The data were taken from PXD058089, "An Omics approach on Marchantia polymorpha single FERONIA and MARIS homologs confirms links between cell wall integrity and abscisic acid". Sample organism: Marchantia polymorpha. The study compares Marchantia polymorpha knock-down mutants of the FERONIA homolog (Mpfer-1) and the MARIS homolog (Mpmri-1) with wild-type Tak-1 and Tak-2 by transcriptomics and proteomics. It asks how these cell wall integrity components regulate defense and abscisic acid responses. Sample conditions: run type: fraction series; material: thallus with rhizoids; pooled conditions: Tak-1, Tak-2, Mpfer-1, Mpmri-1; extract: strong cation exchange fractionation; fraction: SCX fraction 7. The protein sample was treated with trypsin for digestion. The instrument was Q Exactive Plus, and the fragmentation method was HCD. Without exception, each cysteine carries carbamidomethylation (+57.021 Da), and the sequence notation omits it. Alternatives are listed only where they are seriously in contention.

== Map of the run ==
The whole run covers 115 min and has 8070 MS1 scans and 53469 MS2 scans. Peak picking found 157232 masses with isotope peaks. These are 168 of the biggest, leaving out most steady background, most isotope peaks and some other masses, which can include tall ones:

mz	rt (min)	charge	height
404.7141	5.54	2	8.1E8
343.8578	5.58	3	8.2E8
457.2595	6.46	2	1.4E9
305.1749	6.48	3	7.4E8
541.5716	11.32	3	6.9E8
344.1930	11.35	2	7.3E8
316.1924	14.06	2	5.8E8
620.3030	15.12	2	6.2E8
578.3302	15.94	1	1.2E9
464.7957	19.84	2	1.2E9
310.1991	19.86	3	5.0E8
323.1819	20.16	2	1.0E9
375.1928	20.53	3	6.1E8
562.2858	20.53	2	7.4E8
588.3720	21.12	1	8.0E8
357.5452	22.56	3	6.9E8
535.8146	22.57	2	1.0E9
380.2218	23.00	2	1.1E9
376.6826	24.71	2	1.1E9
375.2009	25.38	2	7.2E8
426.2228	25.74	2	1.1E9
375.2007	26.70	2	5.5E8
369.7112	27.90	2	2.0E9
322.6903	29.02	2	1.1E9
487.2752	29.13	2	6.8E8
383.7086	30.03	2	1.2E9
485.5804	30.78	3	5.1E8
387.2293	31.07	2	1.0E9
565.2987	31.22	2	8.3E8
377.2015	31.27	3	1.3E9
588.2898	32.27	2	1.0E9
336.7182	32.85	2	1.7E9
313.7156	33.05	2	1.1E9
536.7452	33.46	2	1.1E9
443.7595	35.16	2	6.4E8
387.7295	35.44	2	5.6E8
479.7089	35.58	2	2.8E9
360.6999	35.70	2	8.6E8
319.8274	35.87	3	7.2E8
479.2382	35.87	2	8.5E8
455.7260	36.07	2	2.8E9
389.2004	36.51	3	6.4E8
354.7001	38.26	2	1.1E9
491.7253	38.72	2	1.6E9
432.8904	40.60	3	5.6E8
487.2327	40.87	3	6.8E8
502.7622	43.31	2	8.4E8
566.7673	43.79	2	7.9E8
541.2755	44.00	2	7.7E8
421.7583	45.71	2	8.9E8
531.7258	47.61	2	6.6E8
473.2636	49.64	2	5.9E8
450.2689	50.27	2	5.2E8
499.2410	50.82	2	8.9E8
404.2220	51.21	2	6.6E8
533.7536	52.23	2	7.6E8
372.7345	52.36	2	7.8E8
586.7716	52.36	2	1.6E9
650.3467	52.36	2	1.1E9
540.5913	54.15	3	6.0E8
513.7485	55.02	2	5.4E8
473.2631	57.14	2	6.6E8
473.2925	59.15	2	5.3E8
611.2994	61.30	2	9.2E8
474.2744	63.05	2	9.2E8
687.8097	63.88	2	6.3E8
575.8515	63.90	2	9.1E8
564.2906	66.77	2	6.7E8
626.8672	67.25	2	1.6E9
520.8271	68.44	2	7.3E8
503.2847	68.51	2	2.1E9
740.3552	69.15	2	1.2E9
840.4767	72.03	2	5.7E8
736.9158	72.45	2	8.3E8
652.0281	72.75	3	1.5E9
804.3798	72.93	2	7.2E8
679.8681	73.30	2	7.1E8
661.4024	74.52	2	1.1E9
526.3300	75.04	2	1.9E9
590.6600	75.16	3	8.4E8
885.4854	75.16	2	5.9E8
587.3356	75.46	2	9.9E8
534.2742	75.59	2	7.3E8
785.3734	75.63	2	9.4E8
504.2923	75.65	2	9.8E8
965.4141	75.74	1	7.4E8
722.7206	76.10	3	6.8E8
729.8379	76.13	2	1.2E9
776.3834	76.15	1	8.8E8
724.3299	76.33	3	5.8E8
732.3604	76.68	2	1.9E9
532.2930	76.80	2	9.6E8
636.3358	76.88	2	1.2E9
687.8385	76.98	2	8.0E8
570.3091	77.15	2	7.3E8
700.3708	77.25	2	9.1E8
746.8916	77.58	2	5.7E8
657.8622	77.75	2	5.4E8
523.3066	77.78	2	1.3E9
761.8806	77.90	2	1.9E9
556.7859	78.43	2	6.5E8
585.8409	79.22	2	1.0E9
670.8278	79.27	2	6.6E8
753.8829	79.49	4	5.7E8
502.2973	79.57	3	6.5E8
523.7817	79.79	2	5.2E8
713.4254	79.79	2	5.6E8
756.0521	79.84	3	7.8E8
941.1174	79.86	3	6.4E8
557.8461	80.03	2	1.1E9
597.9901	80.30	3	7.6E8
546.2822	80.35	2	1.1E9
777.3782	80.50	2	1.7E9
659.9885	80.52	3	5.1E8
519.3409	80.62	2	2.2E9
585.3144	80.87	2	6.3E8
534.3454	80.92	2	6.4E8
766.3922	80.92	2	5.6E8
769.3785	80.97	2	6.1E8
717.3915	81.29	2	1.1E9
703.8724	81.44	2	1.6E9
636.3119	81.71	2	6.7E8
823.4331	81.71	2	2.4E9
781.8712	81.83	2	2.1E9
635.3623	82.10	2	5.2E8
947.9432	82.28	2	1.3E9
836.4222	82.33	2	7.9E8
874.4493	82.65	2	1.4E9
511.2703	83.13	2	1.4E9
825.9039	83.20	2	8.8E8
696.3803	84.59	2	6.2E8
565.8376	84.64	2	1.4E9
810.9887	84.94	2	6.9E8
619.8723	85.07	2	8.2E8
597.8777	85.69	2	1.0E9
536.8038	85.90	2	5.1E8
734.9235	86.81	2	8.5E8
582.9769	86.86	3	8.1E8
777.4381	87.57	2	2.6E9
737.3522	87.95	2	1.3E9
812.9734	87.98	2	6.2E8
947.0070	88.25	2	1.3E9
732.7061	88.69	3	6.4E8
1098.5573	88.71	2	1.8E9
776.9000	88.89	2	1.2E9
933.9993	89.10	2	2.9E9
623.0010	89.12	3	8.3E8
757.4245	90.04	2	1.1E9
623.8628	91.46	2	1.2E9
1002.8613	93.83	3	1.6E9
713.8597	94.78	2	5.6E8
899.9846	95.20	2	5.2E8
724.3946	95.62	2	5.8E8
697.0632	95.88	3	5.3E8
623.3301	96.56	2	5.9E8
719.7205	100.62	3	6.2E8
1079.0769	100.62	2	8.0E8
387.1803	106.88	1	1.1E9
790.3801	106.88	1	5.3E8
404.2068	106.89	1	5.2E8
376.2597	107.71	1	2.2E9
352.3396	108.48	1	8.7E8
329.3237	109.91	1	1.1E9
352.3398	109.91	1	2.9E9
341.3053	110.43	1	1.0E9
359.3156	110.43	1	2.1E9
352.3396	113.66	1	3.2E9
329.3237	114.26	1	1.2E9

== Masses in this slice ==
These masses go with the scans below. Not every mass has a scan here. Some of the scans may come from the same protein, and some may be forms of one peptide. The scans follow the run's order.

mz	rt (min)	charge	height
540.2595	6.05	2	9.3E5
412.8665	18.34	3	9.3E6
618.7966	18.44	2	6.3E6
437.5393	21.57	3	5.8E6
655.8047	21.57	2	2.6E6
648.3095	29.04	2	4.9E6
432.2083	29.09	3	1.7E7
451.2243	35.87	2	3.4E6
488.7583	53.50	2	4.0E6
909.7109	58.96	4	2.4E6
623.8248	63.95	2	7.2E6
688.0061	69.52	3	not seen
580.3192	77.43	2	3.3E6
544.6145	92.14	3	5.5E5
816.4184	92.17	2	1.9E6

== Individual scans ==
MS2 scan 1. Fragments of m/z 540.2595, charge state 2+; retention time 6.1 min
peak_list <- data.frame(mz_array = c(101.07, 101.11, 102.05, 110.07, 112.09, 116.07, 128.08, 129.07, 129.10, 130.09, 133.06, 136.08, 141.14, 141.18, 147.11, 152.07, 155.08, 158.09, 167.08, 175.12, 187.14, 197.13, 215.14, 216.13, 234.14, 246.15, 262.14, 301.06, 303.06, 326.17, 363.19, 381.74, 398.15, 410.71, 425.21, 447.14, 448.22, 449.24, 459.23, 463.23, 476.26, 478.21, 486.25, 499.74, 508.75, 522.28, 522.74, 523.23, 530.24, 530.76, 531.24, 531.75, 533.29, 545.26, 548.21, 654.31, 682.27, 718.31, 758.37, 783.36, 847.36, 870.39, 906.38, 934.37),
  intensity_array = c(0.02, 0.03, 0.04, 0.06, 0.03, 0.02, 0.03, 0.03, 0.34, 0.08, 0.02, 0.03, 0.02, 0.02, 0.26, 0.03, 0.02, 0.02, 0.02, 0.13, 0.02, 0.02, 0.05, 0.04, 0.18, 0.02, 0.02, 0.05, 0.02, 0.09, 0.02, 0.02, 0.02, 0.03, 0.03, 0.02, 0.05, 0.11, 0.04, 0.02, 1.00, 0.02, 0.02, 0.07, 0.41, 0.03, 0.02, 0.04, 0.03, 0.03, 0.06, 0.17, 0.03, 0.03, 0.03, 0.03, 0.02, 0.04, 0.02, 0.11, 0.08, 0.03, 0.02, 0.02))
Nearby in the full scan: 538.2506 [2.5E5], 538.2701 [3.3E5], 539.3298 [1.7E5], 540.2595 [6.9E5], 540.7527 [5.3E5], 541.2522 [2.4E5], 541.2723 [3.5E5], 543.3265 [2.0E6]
Fragment matches: no ion series assigned
Match: no reliable match

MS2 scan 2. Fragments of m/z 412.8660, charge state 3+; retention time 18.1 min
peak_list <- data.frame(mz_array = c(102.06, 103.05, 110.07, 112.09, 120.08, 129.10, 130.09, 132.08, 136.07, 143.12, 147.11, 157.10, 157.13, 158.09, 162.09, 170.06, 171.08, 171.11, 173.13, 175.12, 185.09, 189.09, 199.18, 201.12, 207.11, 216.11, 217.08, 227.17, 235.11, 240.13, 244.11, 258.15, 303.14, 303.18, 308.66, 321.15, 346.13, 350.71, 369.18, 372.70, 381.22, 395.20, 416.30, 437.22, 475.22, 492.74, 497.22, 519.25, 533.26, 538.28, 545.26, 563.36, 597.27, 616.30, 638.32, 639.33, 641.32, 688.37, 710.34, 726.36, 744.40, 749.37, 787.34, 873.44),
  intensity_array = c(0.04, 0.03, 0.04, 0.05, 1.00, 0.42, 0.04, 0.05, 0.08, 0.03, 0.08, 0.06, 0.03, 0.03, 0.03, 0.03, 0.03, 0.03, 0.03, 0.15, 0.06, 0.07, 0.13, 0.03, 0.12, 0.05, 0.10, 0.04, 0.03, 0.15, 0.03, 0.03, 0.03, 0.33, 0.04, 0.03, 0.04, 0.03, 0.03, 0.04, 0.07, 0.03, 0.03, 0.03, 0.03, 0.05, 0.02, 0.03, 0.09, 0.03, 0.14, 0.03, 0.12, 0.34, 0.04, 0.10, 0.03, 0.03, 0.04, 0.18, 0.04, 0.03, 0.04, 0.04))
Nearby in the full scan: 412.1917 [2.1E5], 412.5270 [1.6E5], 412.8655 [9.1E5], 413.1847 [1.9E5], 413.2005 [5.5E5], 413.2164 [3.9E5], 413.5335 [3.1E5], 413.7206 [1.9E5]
Fragment matches: 175.12: y1 +R | 303.18: y2 +Q | 519.25: y4 +TD | 616.30: y5 +P | 308.66: y5++ | 744.40: y6 +K | 372.70: y6++ | 873.44: y7 +E | 437.22: y7++ | 545.26: y9++ +SE | 235.11: b2 +FS | 158.09: y1-NH3 | 492.74: y8-H2O++ | 207.11: a2 | 189.09: int SE-CO | 217.08: int SE | 240.13: int EK-H2O | 258.15: int EK | 102.06: immonium E | 112.09: immonium R-NH3 | 120.08: immonium F
Match: FSEEKPTDQR
Confidence in the match: 0.99

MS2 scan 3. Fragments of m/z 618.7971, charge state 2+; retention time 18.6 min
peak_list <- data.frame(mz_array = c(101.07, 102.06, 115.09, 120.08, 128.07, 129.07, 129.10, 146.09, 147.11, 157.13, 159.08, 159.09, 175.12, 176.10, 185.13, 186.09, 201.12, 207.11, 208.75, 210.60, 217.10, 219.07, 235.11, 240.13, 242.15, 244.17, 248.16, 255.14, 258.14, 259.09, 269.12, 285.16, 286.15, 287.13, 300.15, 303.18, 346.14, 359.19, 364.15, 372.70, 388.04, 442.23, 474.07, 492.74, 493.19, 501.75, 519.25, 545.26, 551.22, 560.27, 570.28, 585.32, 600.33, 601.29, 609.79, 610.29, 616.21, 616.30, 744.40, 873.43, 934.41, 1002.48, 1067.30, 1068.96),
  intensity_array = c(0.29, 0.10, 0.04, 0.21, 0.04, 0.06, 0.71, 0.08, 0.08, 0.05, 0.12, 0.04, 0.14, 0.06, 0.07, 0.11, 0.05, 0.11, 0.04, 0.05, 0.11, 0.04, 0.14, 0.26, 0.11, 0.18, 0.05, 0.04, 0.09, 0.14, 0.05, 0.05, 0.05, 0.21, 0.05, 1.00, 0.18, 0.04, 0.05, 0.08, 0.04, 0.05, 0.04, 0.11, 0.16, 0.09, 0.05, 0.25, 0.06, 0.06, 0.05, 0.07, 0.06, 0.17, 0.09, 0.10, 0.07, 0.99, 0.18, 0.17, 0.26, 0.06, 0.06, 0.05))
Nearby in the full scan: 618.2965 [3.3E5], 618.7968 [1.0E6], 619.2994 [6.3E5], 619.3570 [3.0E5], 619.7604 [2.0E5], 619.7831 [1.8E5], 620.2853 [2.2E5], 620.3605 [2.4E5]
Same neutral mass as scan 2, at another charge. Recurring here: scan 2's y1, y2, y4, y5, y6, y6++, y7 and y9++.
Fragment matches: 175.12: y1 +R | 303.18: y2 +Q | 519.25: y4 +TD | 616.30: y5 +P | 744.40: y6 +K | 372.70: y6++ | 873.43: y7 +E | 1002.48: y8 +E | 501.75: y8++ | 545.26: y9++ +S | 235.11: b2 +FS | 364.15: b3 +E | 493.19: b4 +E | 934.41: b8 | 285.16: y2-H2O | 286.15: y2-NH3 | 492.74: y8-H2O++ | 217.10: b2-H2O | 346.14: b3-H2O | 207.11: a2 | 609.79: p-H2O++ | 610.29: p-NH3++ | 240.13: int EK-H2O | 258.14: int EK | 259.09: int EE | 442.23: int KPTD | 101.07: immonium Q | 102.06: immonium E | 120.08: immonium F
Match: FSEEKPTDQR
Confidence in the match: 0.99

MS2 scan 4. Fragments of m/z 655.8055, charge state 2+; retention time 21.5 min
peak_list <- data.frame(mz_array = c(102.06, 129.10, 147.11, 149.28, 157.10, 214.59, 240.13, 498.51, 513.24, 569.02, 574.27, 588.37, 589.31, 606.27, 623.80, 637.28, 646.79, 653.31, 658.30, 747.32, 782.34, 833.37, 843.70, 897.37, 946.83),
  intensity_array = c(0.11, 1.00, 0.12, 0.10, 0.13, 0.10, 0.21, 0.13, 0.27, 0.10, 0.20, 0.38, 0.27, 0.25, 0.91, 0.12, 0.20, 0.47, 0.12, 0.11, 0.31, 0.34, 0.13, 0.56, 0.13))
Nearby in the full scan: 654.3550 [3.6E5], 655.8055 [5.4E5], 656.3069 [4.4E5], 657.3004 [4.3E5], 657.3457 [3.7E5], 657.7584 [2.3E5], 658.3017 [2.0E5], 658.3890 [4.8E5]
Fragment matches: 653.31: y5 | 782.34: y6 +E | 897.37: y7 +D | 513.24: y8++ +K | 606.27: y10++ +GE | 157.10: b2 +VG | 658.30: b6 | 589.31: y5-CH4SO | 833.37: y7-CH4SO | 574.27: y10-CH4SO++ | 129.10: a2 | 623.80: p-CH4SO++ | 646.79: p-H2O++ | 102.06: immonium E
Match: VGEKDEPAM[Oxidation]YR
Confidence in the match: 0.99

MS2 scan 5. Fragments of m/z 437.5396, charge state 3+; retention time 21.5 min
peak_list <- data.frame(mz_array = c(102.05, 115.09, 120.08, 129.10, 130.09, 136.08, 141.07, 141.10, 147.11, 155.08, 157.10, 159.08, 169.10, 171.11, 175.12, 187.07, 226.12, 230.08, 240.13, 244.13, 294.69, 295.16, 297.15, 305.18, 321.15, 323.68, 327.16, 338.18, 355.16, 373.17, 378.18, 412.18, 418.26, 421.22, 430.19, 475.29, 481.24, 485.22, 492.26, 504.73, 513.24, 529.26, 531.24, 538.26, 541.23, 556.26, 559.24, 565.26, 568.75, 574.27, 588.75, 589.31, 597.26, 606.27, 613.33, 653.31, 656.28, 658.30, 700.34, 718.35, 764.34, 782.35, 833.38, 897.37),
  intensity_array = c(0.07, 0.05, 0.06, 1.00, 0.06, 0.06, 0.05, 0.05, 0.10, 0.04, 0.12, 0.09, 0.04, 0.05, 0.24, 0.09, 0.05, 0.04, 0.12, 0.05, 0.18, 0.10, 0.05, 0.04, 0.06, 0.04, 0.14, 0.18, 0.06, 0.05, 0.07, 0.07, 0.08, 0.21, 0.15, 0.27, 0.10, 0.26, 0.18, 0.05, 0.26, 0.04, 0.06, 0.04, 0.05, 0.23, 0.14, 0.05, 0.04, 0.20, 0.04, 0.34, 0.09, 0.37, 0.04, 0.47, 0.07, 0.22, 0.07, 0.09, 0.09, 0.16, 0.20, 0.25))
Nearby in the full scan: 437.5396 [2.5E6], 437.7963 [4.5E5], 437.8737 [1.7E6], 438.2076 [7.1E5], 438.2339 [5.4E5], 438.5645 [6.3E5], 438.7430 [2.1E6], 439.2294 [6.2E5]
Same neutral mass as scan 4, in a different charge state and at about the same time. Recurring here: scan 4's b2, b6, y5, y6, y7, y8++ and y10++.
Fragment matches: 175.12: y1 +R | 338.18: y2 +Y | 485.22: y3 +M[Oxidation] | 556.26: y4 +A | 653.31: y5 +P | 327.16: y5++ | 782.35: y6 +E | 897.37: y7 +D | 513.24: y8++ +K | 606.27: y10++ +GE | 157.10: b2 +VG | 529.26: b5 +EKD | 658.30: b6 +E | 378.18: b7++ +P | 568.75: b10++ +AM[Oxidation]Y | 321.15: y2-NH3 | 421.22: y3-CH4SO | 492.26: y4-CH4SO | 589.31: y5-CH4SO | 295.16: y5-CH4SO++ | 718.35: y6-CH4SO | 764.34: y6-H2O | 833.38: y7-CH4SO | 481.24: y8-CH4SO++ | 504.73: y8-NH3++ | 574.27: y10-CH4SO++ | 597.26: y10-H2O++ | 129.10: a2 | 141.10: int PA-CO | 159.08: int GE-CO | 169.10: int PA | 187.07: int GE | 244.13: int KD | 355.16: int EKD-H2O | 373.17: int EKD | 430.19: int GEKD | 102.05: immonium E | 136.08: immonium Y
Match: VGEKDEPAM[Oxidation]YR
Confidence in the match: 0.99

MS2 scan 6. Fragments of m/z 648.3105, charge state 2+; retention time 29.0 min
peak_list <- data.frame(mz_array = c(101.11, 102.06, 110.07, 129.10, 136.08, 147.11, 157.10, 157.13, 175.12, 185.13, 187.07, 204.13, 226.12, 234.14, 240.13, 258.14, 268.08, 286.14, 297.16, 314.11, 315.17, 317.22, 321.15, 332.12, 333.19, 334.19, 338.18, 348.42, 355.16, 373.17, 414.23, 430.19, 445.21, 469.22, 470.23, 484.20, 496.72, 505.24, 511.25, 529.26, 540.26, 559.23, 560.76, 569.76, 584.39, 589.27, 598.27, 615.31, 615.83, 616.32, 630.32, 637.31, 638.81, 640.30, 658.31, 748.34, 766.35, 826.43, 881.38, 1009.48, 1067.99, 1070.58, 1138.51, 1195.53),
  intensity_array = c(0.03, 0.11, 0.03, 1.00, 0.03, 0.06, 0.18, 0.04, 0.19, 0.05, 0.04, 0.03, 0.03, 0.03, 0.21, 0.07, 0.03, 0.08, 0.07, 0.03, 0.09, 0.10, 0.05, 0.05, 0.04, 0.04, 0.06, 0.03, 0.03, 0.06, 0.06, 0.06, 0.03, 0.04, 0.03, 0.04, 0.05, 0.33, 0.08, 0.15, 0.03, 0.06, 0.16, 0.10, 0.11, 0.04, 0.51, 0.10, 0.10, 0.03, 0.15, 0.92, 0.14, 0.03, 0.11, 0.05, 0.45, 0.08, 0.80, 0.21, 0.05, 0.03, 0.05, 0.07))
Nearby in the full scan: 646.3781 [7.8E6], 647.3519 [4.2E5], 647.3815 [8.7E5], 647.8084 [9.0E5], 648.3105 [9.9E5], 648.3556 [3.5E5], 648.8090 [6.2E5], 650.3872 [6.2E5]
Fragment matches: 175.12: y1 +R | 338.18: y2 +Y | 469.22: y3 +M | 540.26: y4 +A | 637.31: y5 +P | 766.35: y6 +E | 881.38: y7 +D | 1009.48: y8 +K | 505.24: y8++ | 1138.51: y9 +E | 569.76: y9++ | 1195.53: y10 +G | 598.27: y10++ | 157.10: b2 +VG | 286.14: b3 +E | 414.23: b4 +K | 529.26: b5 +D | 658.31: b6 +E | 560.76: b10++ | 321.15: y2-NH3 | 748.34: y6-H2O | 496.72: y8-NH3++ | 589.27: y10-H2O++ | 511.25: b5-H2O | 640.30: b6-H2O | 129.10: a2 | 258.14: a3 | 638.81: p-H2O++ | 187.07: int GE | 297.16: int GEK-H2O | 315.17: int GEK | 355.16: int EKD-H2O | 373.17: int EKD | 430.19: int GEKD | 102.06: immonium E | 136.08: immonium Y
Match: VGEKDEPAMYR picked at isotope +1
Confidence in the match: 0.99

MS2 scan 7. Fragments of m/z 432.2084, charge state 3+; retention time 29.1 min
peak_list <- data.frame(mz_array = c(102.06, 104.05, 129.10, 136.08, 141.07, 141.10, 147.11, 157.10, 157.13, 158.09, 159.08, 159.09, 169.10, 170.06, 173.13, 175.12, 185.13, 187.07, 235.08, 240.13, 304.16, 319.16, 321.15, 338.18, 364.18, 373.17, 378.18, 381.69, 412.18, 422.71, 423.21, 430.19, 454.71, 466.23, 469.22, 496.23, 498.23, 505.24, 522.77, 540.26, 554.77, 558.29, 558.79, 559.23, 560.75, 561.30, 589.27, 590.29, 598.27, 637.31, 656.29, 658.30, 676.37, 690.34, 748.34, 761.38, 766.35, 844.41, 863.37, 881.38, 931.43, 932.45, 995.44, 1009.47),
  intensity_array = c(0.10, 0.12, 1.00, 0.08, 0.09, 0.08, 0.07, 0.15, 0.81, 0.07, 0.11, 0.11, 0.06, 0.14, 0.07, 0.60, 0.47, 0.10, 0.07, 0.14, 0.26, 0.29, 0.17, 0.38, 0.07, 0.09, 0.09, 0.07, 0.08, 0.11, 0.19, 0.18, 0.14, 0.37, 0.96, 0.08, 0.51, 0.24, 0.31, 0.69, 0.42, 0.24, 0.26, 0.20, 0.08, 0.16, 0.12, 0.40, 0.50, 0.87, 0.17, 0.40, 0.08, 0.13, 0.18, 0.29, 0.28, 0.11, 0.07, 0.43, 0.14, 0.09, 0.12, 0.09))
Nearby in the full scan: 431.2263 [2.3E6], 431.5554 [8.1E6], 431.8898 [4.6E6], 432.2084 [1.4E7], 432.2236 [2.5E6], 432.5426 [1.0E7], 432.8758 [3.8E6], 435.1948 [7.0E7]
Relative to scan 4, this peptide measures about 15.99 Da lighter. The peaks in common include that scan's b2 and b6. Moved by the same mass, divided by the ion's charge: that scan's y5 to 637.31, y6 to 766.35, y7 to 881.38, y8++ to 505.24, y10++ to 598.27.
Fragment matches: 175.12: y1 +R | 338.18: y2 +Y | 469.22: y3 +M | 540.26: y4 +A | 637.31: y5 +P | 319.16: y5++ | 766.35: y6 +E | 881.38: y7 +D | 1009.47: y8 +K | 505.24: y8++ | 598.27: y10++ +GE | 157.10: b2 +VG | 658.30: b6 | 378.18: b7++ +P | 560.75: b10++ +AMY | 158.09: y1-NH3 | 321.15: y2-NH3 | 748.34: y6-H2O | 863.37: y7-H2O | 496.23: y8-H2O++ | 589.27: y10-H2O++ | 129.10: a2 | 141.10: int PA-CO | 159.08: int GE-CO | 169.10: int PA | 187.07: int GE | 373.17: int EKD | 430.19: int GEKD | 102.06: immonium E | 104.05: immonium M | 136.08: immonium Y
Match: VGEKDEPAMYR
Confidence in the match: 0.99
Probable second peptide in the scan: IALSM[Oxidation]AEKEER (3+), giving 185.13: b2 | 304.16: y2 | 561.30: y4 | 690.34: y5 | 761.38: y6 | 995.44: y8

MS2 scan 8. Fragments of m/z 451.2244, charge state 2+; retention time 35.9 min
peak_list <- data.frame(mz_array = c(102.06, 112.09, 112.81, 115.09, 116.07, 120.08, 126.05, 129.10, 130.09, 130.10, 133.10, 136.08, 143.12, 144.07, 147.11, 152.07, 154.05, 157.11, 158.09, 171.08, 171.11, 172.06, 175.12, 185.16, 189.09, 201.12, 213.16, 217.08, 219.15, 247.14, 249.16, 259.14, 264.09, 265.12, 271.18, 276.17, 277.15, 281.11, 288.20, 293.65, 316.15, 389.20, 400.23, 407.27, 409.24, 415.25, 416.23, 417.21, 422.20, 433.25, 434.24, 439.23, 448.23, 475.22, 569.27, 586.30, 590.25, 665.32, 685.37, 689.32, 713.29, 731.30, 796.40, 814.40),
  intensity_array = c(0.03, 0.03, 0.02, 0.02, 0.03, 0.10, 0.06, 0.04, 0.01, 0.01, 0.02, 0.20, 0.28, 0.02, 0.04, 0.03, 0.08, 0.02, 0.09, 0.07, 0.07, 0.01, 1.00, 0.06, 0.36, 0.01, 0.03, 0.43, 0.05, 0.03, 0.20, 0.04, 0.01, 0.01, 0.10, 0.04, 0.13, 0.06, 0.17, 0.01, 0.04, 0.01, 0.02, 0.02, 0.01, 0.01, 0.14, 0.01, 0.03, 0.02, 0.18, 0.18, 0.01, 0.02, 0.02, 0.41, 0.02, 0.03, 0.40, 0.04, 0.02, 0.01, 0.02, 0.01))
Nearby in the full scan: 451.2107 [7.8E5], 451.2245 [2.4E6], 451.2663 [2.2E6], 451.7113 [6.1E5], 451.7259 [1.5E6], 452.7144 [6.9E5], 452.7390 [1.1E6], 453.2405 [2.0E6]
Fragment matches: 175.12: y1 +R | 276.17: y2 +T | 439.23: y3 +Y | 586.30: y4 +F | 293.65: y4++ | 685.37: y5 +V | 814.40: y6 +E | 217.08: b2 +SE | 316.15: b3 +V | 157.11: y1-H2O | 158.09: y1-NH3 | 259.14: y2-NH3 | 422.20: y3-NH3 | 569.27: y4-NH3 | 796.40: y6-H2O | 189.09: a2 | 219.15: int VF-CO | 247.14: int VF | 265.12: int YT | 102.06: immonium E | 112.09: immonium R-NH3 | 120.08: immonium F | 136.08: immonium Y
Match: SEVFYTR
Confidence in the match: 0.99

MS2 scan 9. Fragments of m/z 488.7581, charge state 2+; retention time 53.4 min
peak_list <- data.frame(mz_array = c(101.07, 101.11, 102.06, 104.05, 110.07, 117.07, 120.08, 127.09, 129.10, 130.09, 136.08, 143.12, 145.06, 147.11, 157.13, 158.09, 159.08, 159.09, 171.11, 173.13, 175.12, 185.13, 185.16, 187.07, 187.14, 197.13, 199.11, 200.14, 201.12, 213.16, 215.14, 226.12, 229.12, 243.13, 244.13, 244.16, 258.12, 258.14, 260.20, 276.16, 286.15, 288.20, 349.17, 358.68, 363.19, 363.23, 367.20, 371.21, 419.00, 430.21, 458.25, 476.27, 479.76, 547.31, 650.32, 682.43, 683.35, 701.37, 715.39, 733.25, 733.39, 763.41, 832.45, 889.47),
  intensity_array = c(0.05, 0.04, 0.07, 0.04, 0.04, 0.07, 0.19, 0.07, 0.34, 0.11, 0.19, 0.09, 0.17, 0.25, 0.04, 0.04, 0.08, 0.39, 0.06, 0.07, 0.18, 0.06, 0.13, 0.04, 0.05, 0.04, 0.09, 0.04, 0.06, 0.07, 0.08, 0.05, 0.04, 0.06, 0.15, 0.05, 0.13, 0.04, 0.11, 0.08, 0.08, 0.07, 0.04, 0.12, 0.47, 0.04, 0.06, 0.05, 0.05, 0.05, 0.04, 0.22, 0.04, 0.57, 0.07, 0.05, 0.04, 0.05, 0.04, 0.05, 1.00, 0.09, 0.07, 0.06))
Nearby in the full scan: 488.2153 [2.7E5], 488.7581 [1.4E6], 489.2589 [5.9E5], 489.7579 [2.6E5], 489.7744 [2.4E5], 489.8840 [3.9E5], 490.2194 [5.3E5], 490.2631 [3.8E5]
Fragment matches: 147.11: y1 +K | 276.16: y2 +E | 363.19: y3 +S | 476.27: y4 +I | 547.31: y5 +A | 733.39: y6 +W | 367.20: y6++ | 832.45: y7 +V | 889.47: y8 +G | 145.06: b2 +SG | 244.13: b3 +V | 430.21: b4 +W | 129.10: y1-H2O | 130.09: y1-NH3 | 258.14: y2-H2O | 358.68: y6-NH3++ | 226.12: b3-H2O | 683.35: b7-H2O | 117.07: a2 | 479.76: p-H2O++ | 157.13: int AI-CO | 173.13: int IS-CO | 185.13: int AI | 201.12: int IS | 258.12: int WA | 286.15: int VW | 371.21: int WAI | 101.11: immonium K | 102.06: immonium E | 159.09: immonium W
Match: SGVWAISEK
Confidence in the match: 0.99

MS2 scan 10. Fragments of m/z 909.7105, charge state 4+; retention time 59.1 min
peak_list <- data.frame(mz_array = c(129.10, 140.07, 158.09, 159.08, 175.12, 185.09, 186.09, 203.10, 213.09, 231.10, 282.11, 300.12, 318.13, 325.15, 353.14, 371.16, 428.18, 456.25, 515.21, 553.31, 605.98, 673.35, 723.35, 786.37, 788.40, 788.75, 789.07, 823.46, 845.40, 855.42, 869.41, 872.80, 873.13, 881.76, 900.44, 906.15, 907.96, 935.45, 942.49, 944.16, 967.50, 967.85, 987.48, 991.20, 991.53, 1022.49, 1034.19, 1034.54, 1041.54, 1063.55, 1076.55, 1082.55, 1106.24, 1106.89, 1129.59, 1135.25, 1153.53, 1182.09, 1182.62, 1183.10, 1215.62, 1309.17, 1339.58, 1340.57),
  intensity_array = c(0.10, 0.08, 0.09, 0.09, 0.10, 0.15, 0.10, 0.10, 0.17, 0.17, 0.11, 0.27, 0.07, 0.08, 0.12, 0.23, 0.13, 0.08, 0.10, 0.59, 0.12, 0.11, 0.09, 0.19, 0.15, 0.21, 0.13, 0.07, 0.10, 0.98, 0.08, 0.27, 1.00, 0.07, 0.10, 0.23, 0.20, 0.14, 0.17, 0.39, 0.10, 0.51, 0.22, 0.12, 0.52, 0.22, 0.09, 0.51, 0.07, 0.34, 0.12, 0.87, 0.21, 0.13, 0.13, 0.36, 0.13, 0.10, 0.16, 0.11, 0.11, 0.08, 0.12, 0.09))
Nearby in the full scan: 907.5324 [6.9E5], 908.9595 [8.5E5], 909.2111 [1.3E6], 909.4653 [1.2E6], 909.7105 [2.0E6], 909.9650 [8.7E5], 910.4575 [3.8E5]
Fragment matches: 175.12: y1 +R | 456.25: y4 +PPS | 553.31: y5 +P | 942.49: y9 | 1041.54: y10 +V | 1215.62: y12 +SS | 907.96: y19++ | 1182.09: y25++ | 788.40: y25+++ | 872.80: y27+++ +PR | 967.50: y30+++ +ANV | 991.20: y31+++ +A | 1034.19: y32+++ +E | 231.10: b2 +ET | 318.13: b3 +S | 158.09: y1-NH3 | 1076.55: y23-NH3++ | 213.09: b2-H2O | 300.12: b3-H2O | 371.16: b4-H2O | 428.18: b5-H2O | 515.21: b6-H2O | 203.10: a2 | 873.13: y27+++ M+1 | 991.53: y31+++ M+1
Match: ETSAGSEAANVPRPPPVASPATTTGASSVSSSKPPPSR picked at isotope +3
Confidence in the match: 0.80
Also possible: ETSAGSEAAN[Deamidated]VPRPPPVASPATTTGASSVSSSKPPPSR picked at isotope +2 (0.05)
The extra dalton could be deamidation or an isotope peak.

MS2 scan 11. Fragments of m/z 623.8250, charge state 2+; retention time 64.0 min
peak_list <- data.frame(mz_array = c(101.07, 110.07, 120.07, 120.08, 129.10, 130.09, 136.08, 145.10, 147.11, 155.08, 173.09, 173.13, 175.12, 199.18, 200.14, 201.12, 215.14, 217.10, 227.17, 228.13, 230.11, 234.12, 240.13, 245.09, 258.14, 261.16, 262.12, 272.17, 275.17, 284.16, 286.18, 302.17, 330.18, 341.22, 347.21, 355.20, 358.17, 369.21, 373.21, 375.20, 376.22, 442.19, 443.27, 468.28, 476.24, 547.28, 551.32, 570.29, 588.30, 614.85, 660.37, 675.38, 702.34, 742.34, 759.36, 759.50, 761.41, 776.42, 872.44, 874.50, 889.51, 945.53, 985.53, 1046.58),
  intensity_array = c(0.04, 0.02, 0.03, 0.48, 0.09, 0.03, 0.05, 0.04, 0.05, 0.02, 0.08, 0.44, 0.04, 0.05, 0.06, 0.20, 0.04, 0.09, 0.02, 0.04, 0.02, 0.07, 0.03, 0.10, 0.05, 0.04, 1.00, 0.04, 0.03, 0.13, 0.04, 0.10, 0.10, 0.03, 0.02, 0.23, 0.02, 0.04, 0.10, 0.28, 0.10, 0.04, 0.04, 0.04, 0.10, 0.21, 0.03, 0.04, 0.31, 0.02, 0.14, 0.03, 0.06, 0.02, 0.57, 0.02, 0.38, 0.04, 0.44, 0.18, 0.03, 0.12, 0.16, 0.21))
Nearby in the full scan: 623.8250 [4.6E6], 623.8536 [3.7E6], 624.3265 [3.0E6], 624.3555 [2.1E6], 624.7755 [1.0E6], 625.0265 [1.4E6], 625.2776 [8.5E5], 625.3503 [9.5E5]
Fragment matches: 147.11: y1 +K | 275.17: y2 +Q | 376.22: y3 +T | 588.30: y5 +PD | 702.34: y6 +N | 759.36: y7 +G | 872.44: y8 +L | 985.53: y9 +I | 262.12: b2 +FN | 375.20: b3 +I | 129.10: y1-H2O | 130.09: y1-NH3 | 258.14: y2-NH3 | 570.29: y5-H2O | 742.34: y7-NH3 | 245.09: b2-NH3 | 358.17: b3-NH3 | 234.12: a2 | 347.21: a3 | 199.18: int IL-CO | 200.14: int NI-CO | 227.17: int IL | 228.13: int NI | 230.11: int TQ | 341.22: int NIL | 442.19: int PDTQ | 101.07: immonium Q | 120.08: immonium F
Match: FNILGNPDTQK
Confidence in the match: 0.99
Probable second peptide in the scan: SITAITLATNGGK (2+), giving 201.12: b2 | 261.16: y3 | 302.17: b3 | 373.21: b4 | 476.24: y5 | 547.28: y6 | 660.37: y7 | 761.41: y8 | 874.50: y9 | 945.53: y10 | 1046.58: y11

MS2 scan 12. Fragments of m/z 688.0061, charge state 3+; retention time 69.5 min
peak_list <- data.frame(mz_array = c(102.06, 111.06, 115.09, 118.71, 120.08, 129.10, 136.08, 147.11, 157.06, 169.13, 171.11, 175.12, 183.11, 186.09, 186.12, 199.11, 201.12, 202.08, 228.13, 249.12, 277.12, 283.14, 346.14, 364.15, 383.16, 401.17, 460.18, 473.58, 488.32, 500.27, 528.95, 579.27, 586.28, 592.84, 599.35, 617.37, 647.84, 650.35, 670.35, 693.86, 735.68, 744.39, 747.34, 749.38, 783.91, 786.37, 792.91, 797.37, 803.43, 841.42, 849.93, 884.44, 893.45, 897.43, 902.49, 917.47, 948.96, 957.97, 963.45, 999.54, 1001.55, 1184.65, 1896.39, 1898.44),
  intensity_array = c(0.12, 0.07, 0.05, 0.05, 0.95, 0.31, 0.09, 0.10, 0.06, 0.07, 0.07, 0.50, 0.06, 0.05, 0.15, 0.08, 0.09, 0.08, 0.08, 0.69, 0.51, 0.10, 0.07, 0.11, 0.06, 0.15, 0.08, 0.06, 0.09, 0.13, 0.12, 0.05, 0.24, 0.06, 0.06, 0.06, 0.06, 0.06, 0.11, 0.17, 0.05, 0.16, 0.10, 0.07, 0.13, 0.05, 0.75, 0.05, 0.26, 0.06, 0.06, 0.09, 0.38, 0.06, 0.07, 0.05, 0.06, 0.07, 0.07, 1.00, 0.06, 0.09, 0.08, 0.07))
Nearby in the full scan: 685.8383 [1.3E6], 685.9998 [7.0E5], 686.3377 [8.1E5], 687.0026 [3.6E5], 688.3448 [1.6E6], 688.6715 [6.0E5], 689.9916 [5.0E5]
Fragment matches: 175.12: y1 +R | 488.32: y4 +SLL | 617.37: y5 +E | 803.43: y7 +DA | 902.49: y8 +V | 999.54: y9 +P | 500.27: y9++ | 1184.65: y11 +GK | 592.84: y11++ | 650.35: y12++ +D | 693.86: y13++ +S | 744.39: y14++ +T | 792.91: y15++ +P | 849.93: y16++ +N | 893.45: y17++ +S | 957.97: y18++ +E | 277.12: b2 +FE | 364.15: b3 +S | 599.35: y5-H2O | 783.91: y15-H2O++ | 841.42: y16-NH3++ | 884.44: y17-H2O++ | 948.96: y18-H2O++ | 346.14: b3-H2O | 460.18: b4-H2O | 249.12: a2 | 171.11: int PT-CO | 183.11: int SL-H2O | 186.12: int GK | 199.11: int PT | 201.12: int SL | 202.08: int SN | 401.17: int PTSD | 102.06: immonium E | 120.08: immonium F
Match: FESNPTSDGKPVDAESLLR
Confidence in the match: 0.99

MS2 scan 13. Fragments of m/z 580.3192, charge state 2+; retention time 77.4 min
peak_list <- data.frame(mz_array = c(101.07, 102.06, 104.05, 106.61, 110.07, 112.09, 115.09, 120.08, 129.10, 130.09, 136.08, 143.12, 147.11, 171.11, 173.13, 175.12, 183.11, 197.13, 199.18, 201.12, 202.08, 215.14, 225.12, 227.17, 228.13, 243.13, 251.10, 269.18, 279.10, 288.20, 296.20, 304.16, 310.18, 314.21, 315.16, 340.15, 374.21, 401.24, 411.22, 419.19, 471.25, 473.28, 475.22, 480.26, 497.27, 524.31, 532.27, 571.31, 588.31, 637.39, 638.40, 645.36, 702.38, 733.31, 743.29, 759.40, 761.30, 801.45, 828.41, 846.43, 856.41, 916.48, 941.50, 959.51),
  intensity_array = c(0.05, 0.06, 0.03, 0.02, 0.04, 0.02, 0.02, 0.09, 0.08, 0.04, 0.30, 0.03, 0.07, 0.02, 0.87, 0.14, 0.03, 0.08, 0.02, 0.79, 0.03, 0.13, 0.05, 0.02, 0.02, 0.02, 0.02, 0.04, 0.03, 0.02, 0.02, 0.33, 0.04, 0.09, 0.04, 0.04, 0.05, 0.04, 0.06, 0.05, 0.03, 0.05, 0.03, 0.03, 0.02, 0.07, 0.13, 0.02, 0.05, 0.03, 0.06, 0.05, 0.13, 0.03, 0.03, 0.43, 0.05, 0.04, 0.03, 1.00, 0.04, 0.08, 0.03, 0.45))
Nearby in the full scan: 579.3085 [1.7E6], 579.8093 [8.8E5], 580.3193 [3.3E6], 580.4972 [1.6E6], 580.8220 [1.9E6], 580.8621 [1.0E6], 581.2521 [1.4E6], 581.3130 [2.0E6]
Fragment matches: 175.12: y1 +R | 304.16: y2 +E | 419.19: y3 +D | 532.27: y4 +L | 645.36: y5 +I | 702.38: y6 +G | 759.40: y7 +G | 846.43: y8 +S | 959.51: y9 +L | 480.26: y9++ | 201.12: b2 +SL | 314.21: b3 +L | 401.24: b4 +S | 828.41: y8-H2O | 941.50: y9-H2O | 471.25: y9-H2O++ | 183.11: b2-H2O | 296.20: b3-H2O | 497.27: b6-H2O | 173.13: a2 | 571.31: p-H2O++ | 143.12: int GI-CO | 171.11: int GI | 199.18: int LL-CO | 202.08: int SGG | 227.17: int LL | 228.13: int GGI | 315.16: int LSGG | 102.06: immonium E | 112.09: immonium R-NH3
Match: SLLSGGILDER
Confidence in the match: 0.99

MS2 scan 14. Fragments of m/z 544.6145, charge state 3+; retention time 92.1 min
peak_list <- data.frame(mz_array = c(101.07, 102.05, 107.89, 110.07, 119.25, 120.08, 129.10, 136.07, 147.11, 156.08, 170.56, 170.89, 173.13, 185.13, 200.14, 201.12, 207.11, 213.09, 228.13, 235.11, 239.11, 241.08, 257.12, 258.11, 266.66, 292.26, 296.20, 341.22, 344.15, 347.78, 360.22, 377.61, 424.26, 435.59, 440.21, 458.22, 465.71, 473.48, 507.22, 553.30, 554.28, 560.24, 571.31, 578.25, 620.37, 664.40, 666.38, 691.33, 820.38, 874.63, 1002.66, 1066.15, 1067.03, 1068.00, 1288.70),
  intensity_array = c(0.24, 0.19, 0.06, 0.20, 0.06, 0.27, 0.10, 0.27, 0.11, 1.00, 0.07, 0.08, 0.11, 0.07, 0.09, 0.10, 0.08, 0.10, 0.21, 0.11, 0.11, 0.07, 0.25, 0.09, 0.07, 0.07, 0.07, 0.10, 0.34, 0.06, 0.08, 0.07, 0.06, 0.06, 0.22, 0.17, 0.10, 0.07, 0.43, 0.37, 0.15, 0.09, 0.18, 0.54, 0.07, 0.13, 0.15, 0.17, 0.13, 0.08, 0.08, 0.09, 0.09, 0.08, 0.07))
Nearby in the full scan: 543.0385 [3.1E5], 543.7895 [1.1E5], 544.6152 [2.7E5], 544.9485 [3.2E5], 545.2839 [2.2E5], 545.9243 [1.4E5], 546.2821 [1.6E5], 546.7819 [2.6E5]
Fragment matches: 156.08: y1 +H | 257.12: y2 +T | 344.15: y3 +S | 507.22: y4 +Y | 578.25: y5 +A | 691.33: y6 +I | 820.38: y7 +E | 458.22: b4 | 571.31: b5 +I | 239.11: y2-H2O | 560.24: y5-H2O | 465.71: y8-H2O++ | 213.09: b2-H2O | 440.21: b4-H2O | 553.30: b5-H2O | 554.28: b5-NH3 | 666.38: b6-H2O | 102.05: a1 | 185.13: int IA | 200.14: int LN-CO | 207.11: int AY-CO | 228.13: int LN | 235.11: int AY | 258.11: int QE | 341.22: int LNI | 101.07: immonium Q | 110.07: immonium H | 136.07: immonium Y
Match: ETLNILQEIAYSTH
Confidence in the match: 0.99

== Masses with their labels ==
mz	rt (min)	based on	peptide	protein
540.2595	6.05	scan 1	not assigned	-
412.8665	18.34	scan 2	FSEEKPTDQR	Dolichyl-diphosphooligosaccharide--protein glycosyltransferase 48 kDa subunit (A0AAF6AK28)
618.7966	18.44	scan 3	FSEEKPTDQR	Dolichyl-diphosphooligosaccharide--protein glycosyltransferase 48 kDa subunit (A0AAF6AK28)
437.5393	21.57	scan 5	VGEKDEPAM[Oxidation]YR	Dolichyl-diphosphooligosaccharide--protein glycosyltransferase 48 kDa subunit (A0AAF6AK28)
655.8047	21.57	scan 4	VGEKDEPAM[Oxidation]YR	Dolichyl-diphosphooligosaccharide--protein glycosyltransferase 48 kDa subunit (A0AAF6AK28)
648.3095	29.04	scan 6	VGEKDEPAMYR picked at isotope +1	Dolichyl-diphosphooligosaccharide--protein glycosyltransferase 48 kDa subunit (A0AAF6AK28)
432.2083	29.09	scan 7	VGEKDEPAMYR	Dolichyl-diphosphooligosaccharide--protein glycosyltransferase 48 kDa subunit (A0AAF6AK28)
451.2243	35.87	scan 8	SEVFYTR	Nucleoporin Nup133/Nup155-like N-terminal domain-containing protein (A0AAF6ATN5)
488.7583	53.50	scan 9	SGVWAISEK	Nucleoporin Nup133/Nup155-like N-terminal domain-containing protein (A0AAF6ATN5)
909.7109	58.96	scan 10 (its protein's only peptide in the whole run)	ETSAGSEAANVPRPPPVASPATTTGASSVSSSKPPPSR picked at isotope +3 (uncertain)	Transmembrane protein (A0A176VPX6) (rests on one peptide)
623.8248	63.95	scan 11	FNILGNPDTQK	Nucleoporin Nup133/Nup155-like N-terminal domain-containing protein (A0AAF6ATN5)
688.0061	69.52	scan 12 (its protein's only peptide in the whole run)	FESNPTSDGKPVDAESLLR	Fe2OG dioxygenase domain-containing protein (A0A176VMT6) (rests on one peptide)
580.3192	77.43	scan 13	SLLSGGILDER	Uncharacterized protein (A0A176WG00)
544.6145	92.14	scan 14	ETLNILQEIAYSTH	Uncharacterized protein (A0A176WG00)
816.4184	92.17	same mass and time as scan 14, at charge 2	ETLNILQEIAYSTH	Uncharacterized protein (A0A176WG00)

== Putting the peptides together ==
- Scans 2, 3, 4, 5, 6 and 7: 2 peptides of Dolichyl-diphosphooligosaccharide--protein glycosyltransferase 48 kDa subunit (Mp_1g00830, A0AAF6AK28). These scans cover residues 24-33 and 302-312 of its 437 residues.
- Scans 8, 9 and 11: 3 peptides of Nucleoporin Nup133/Nup155-like N-terminal domain-containing protein (Mp_1g23960, A0AAF6ATN5). These scans cover residues 363-373, 522-530 and 771-777 of its 1311 residues.
- Scans 13 and 14: 2 peptides of Uncharacterized protein (AXG93_3415s1130, A0A176WG00). These scans cover residues 317-327 and 445-458 of its 458 residues.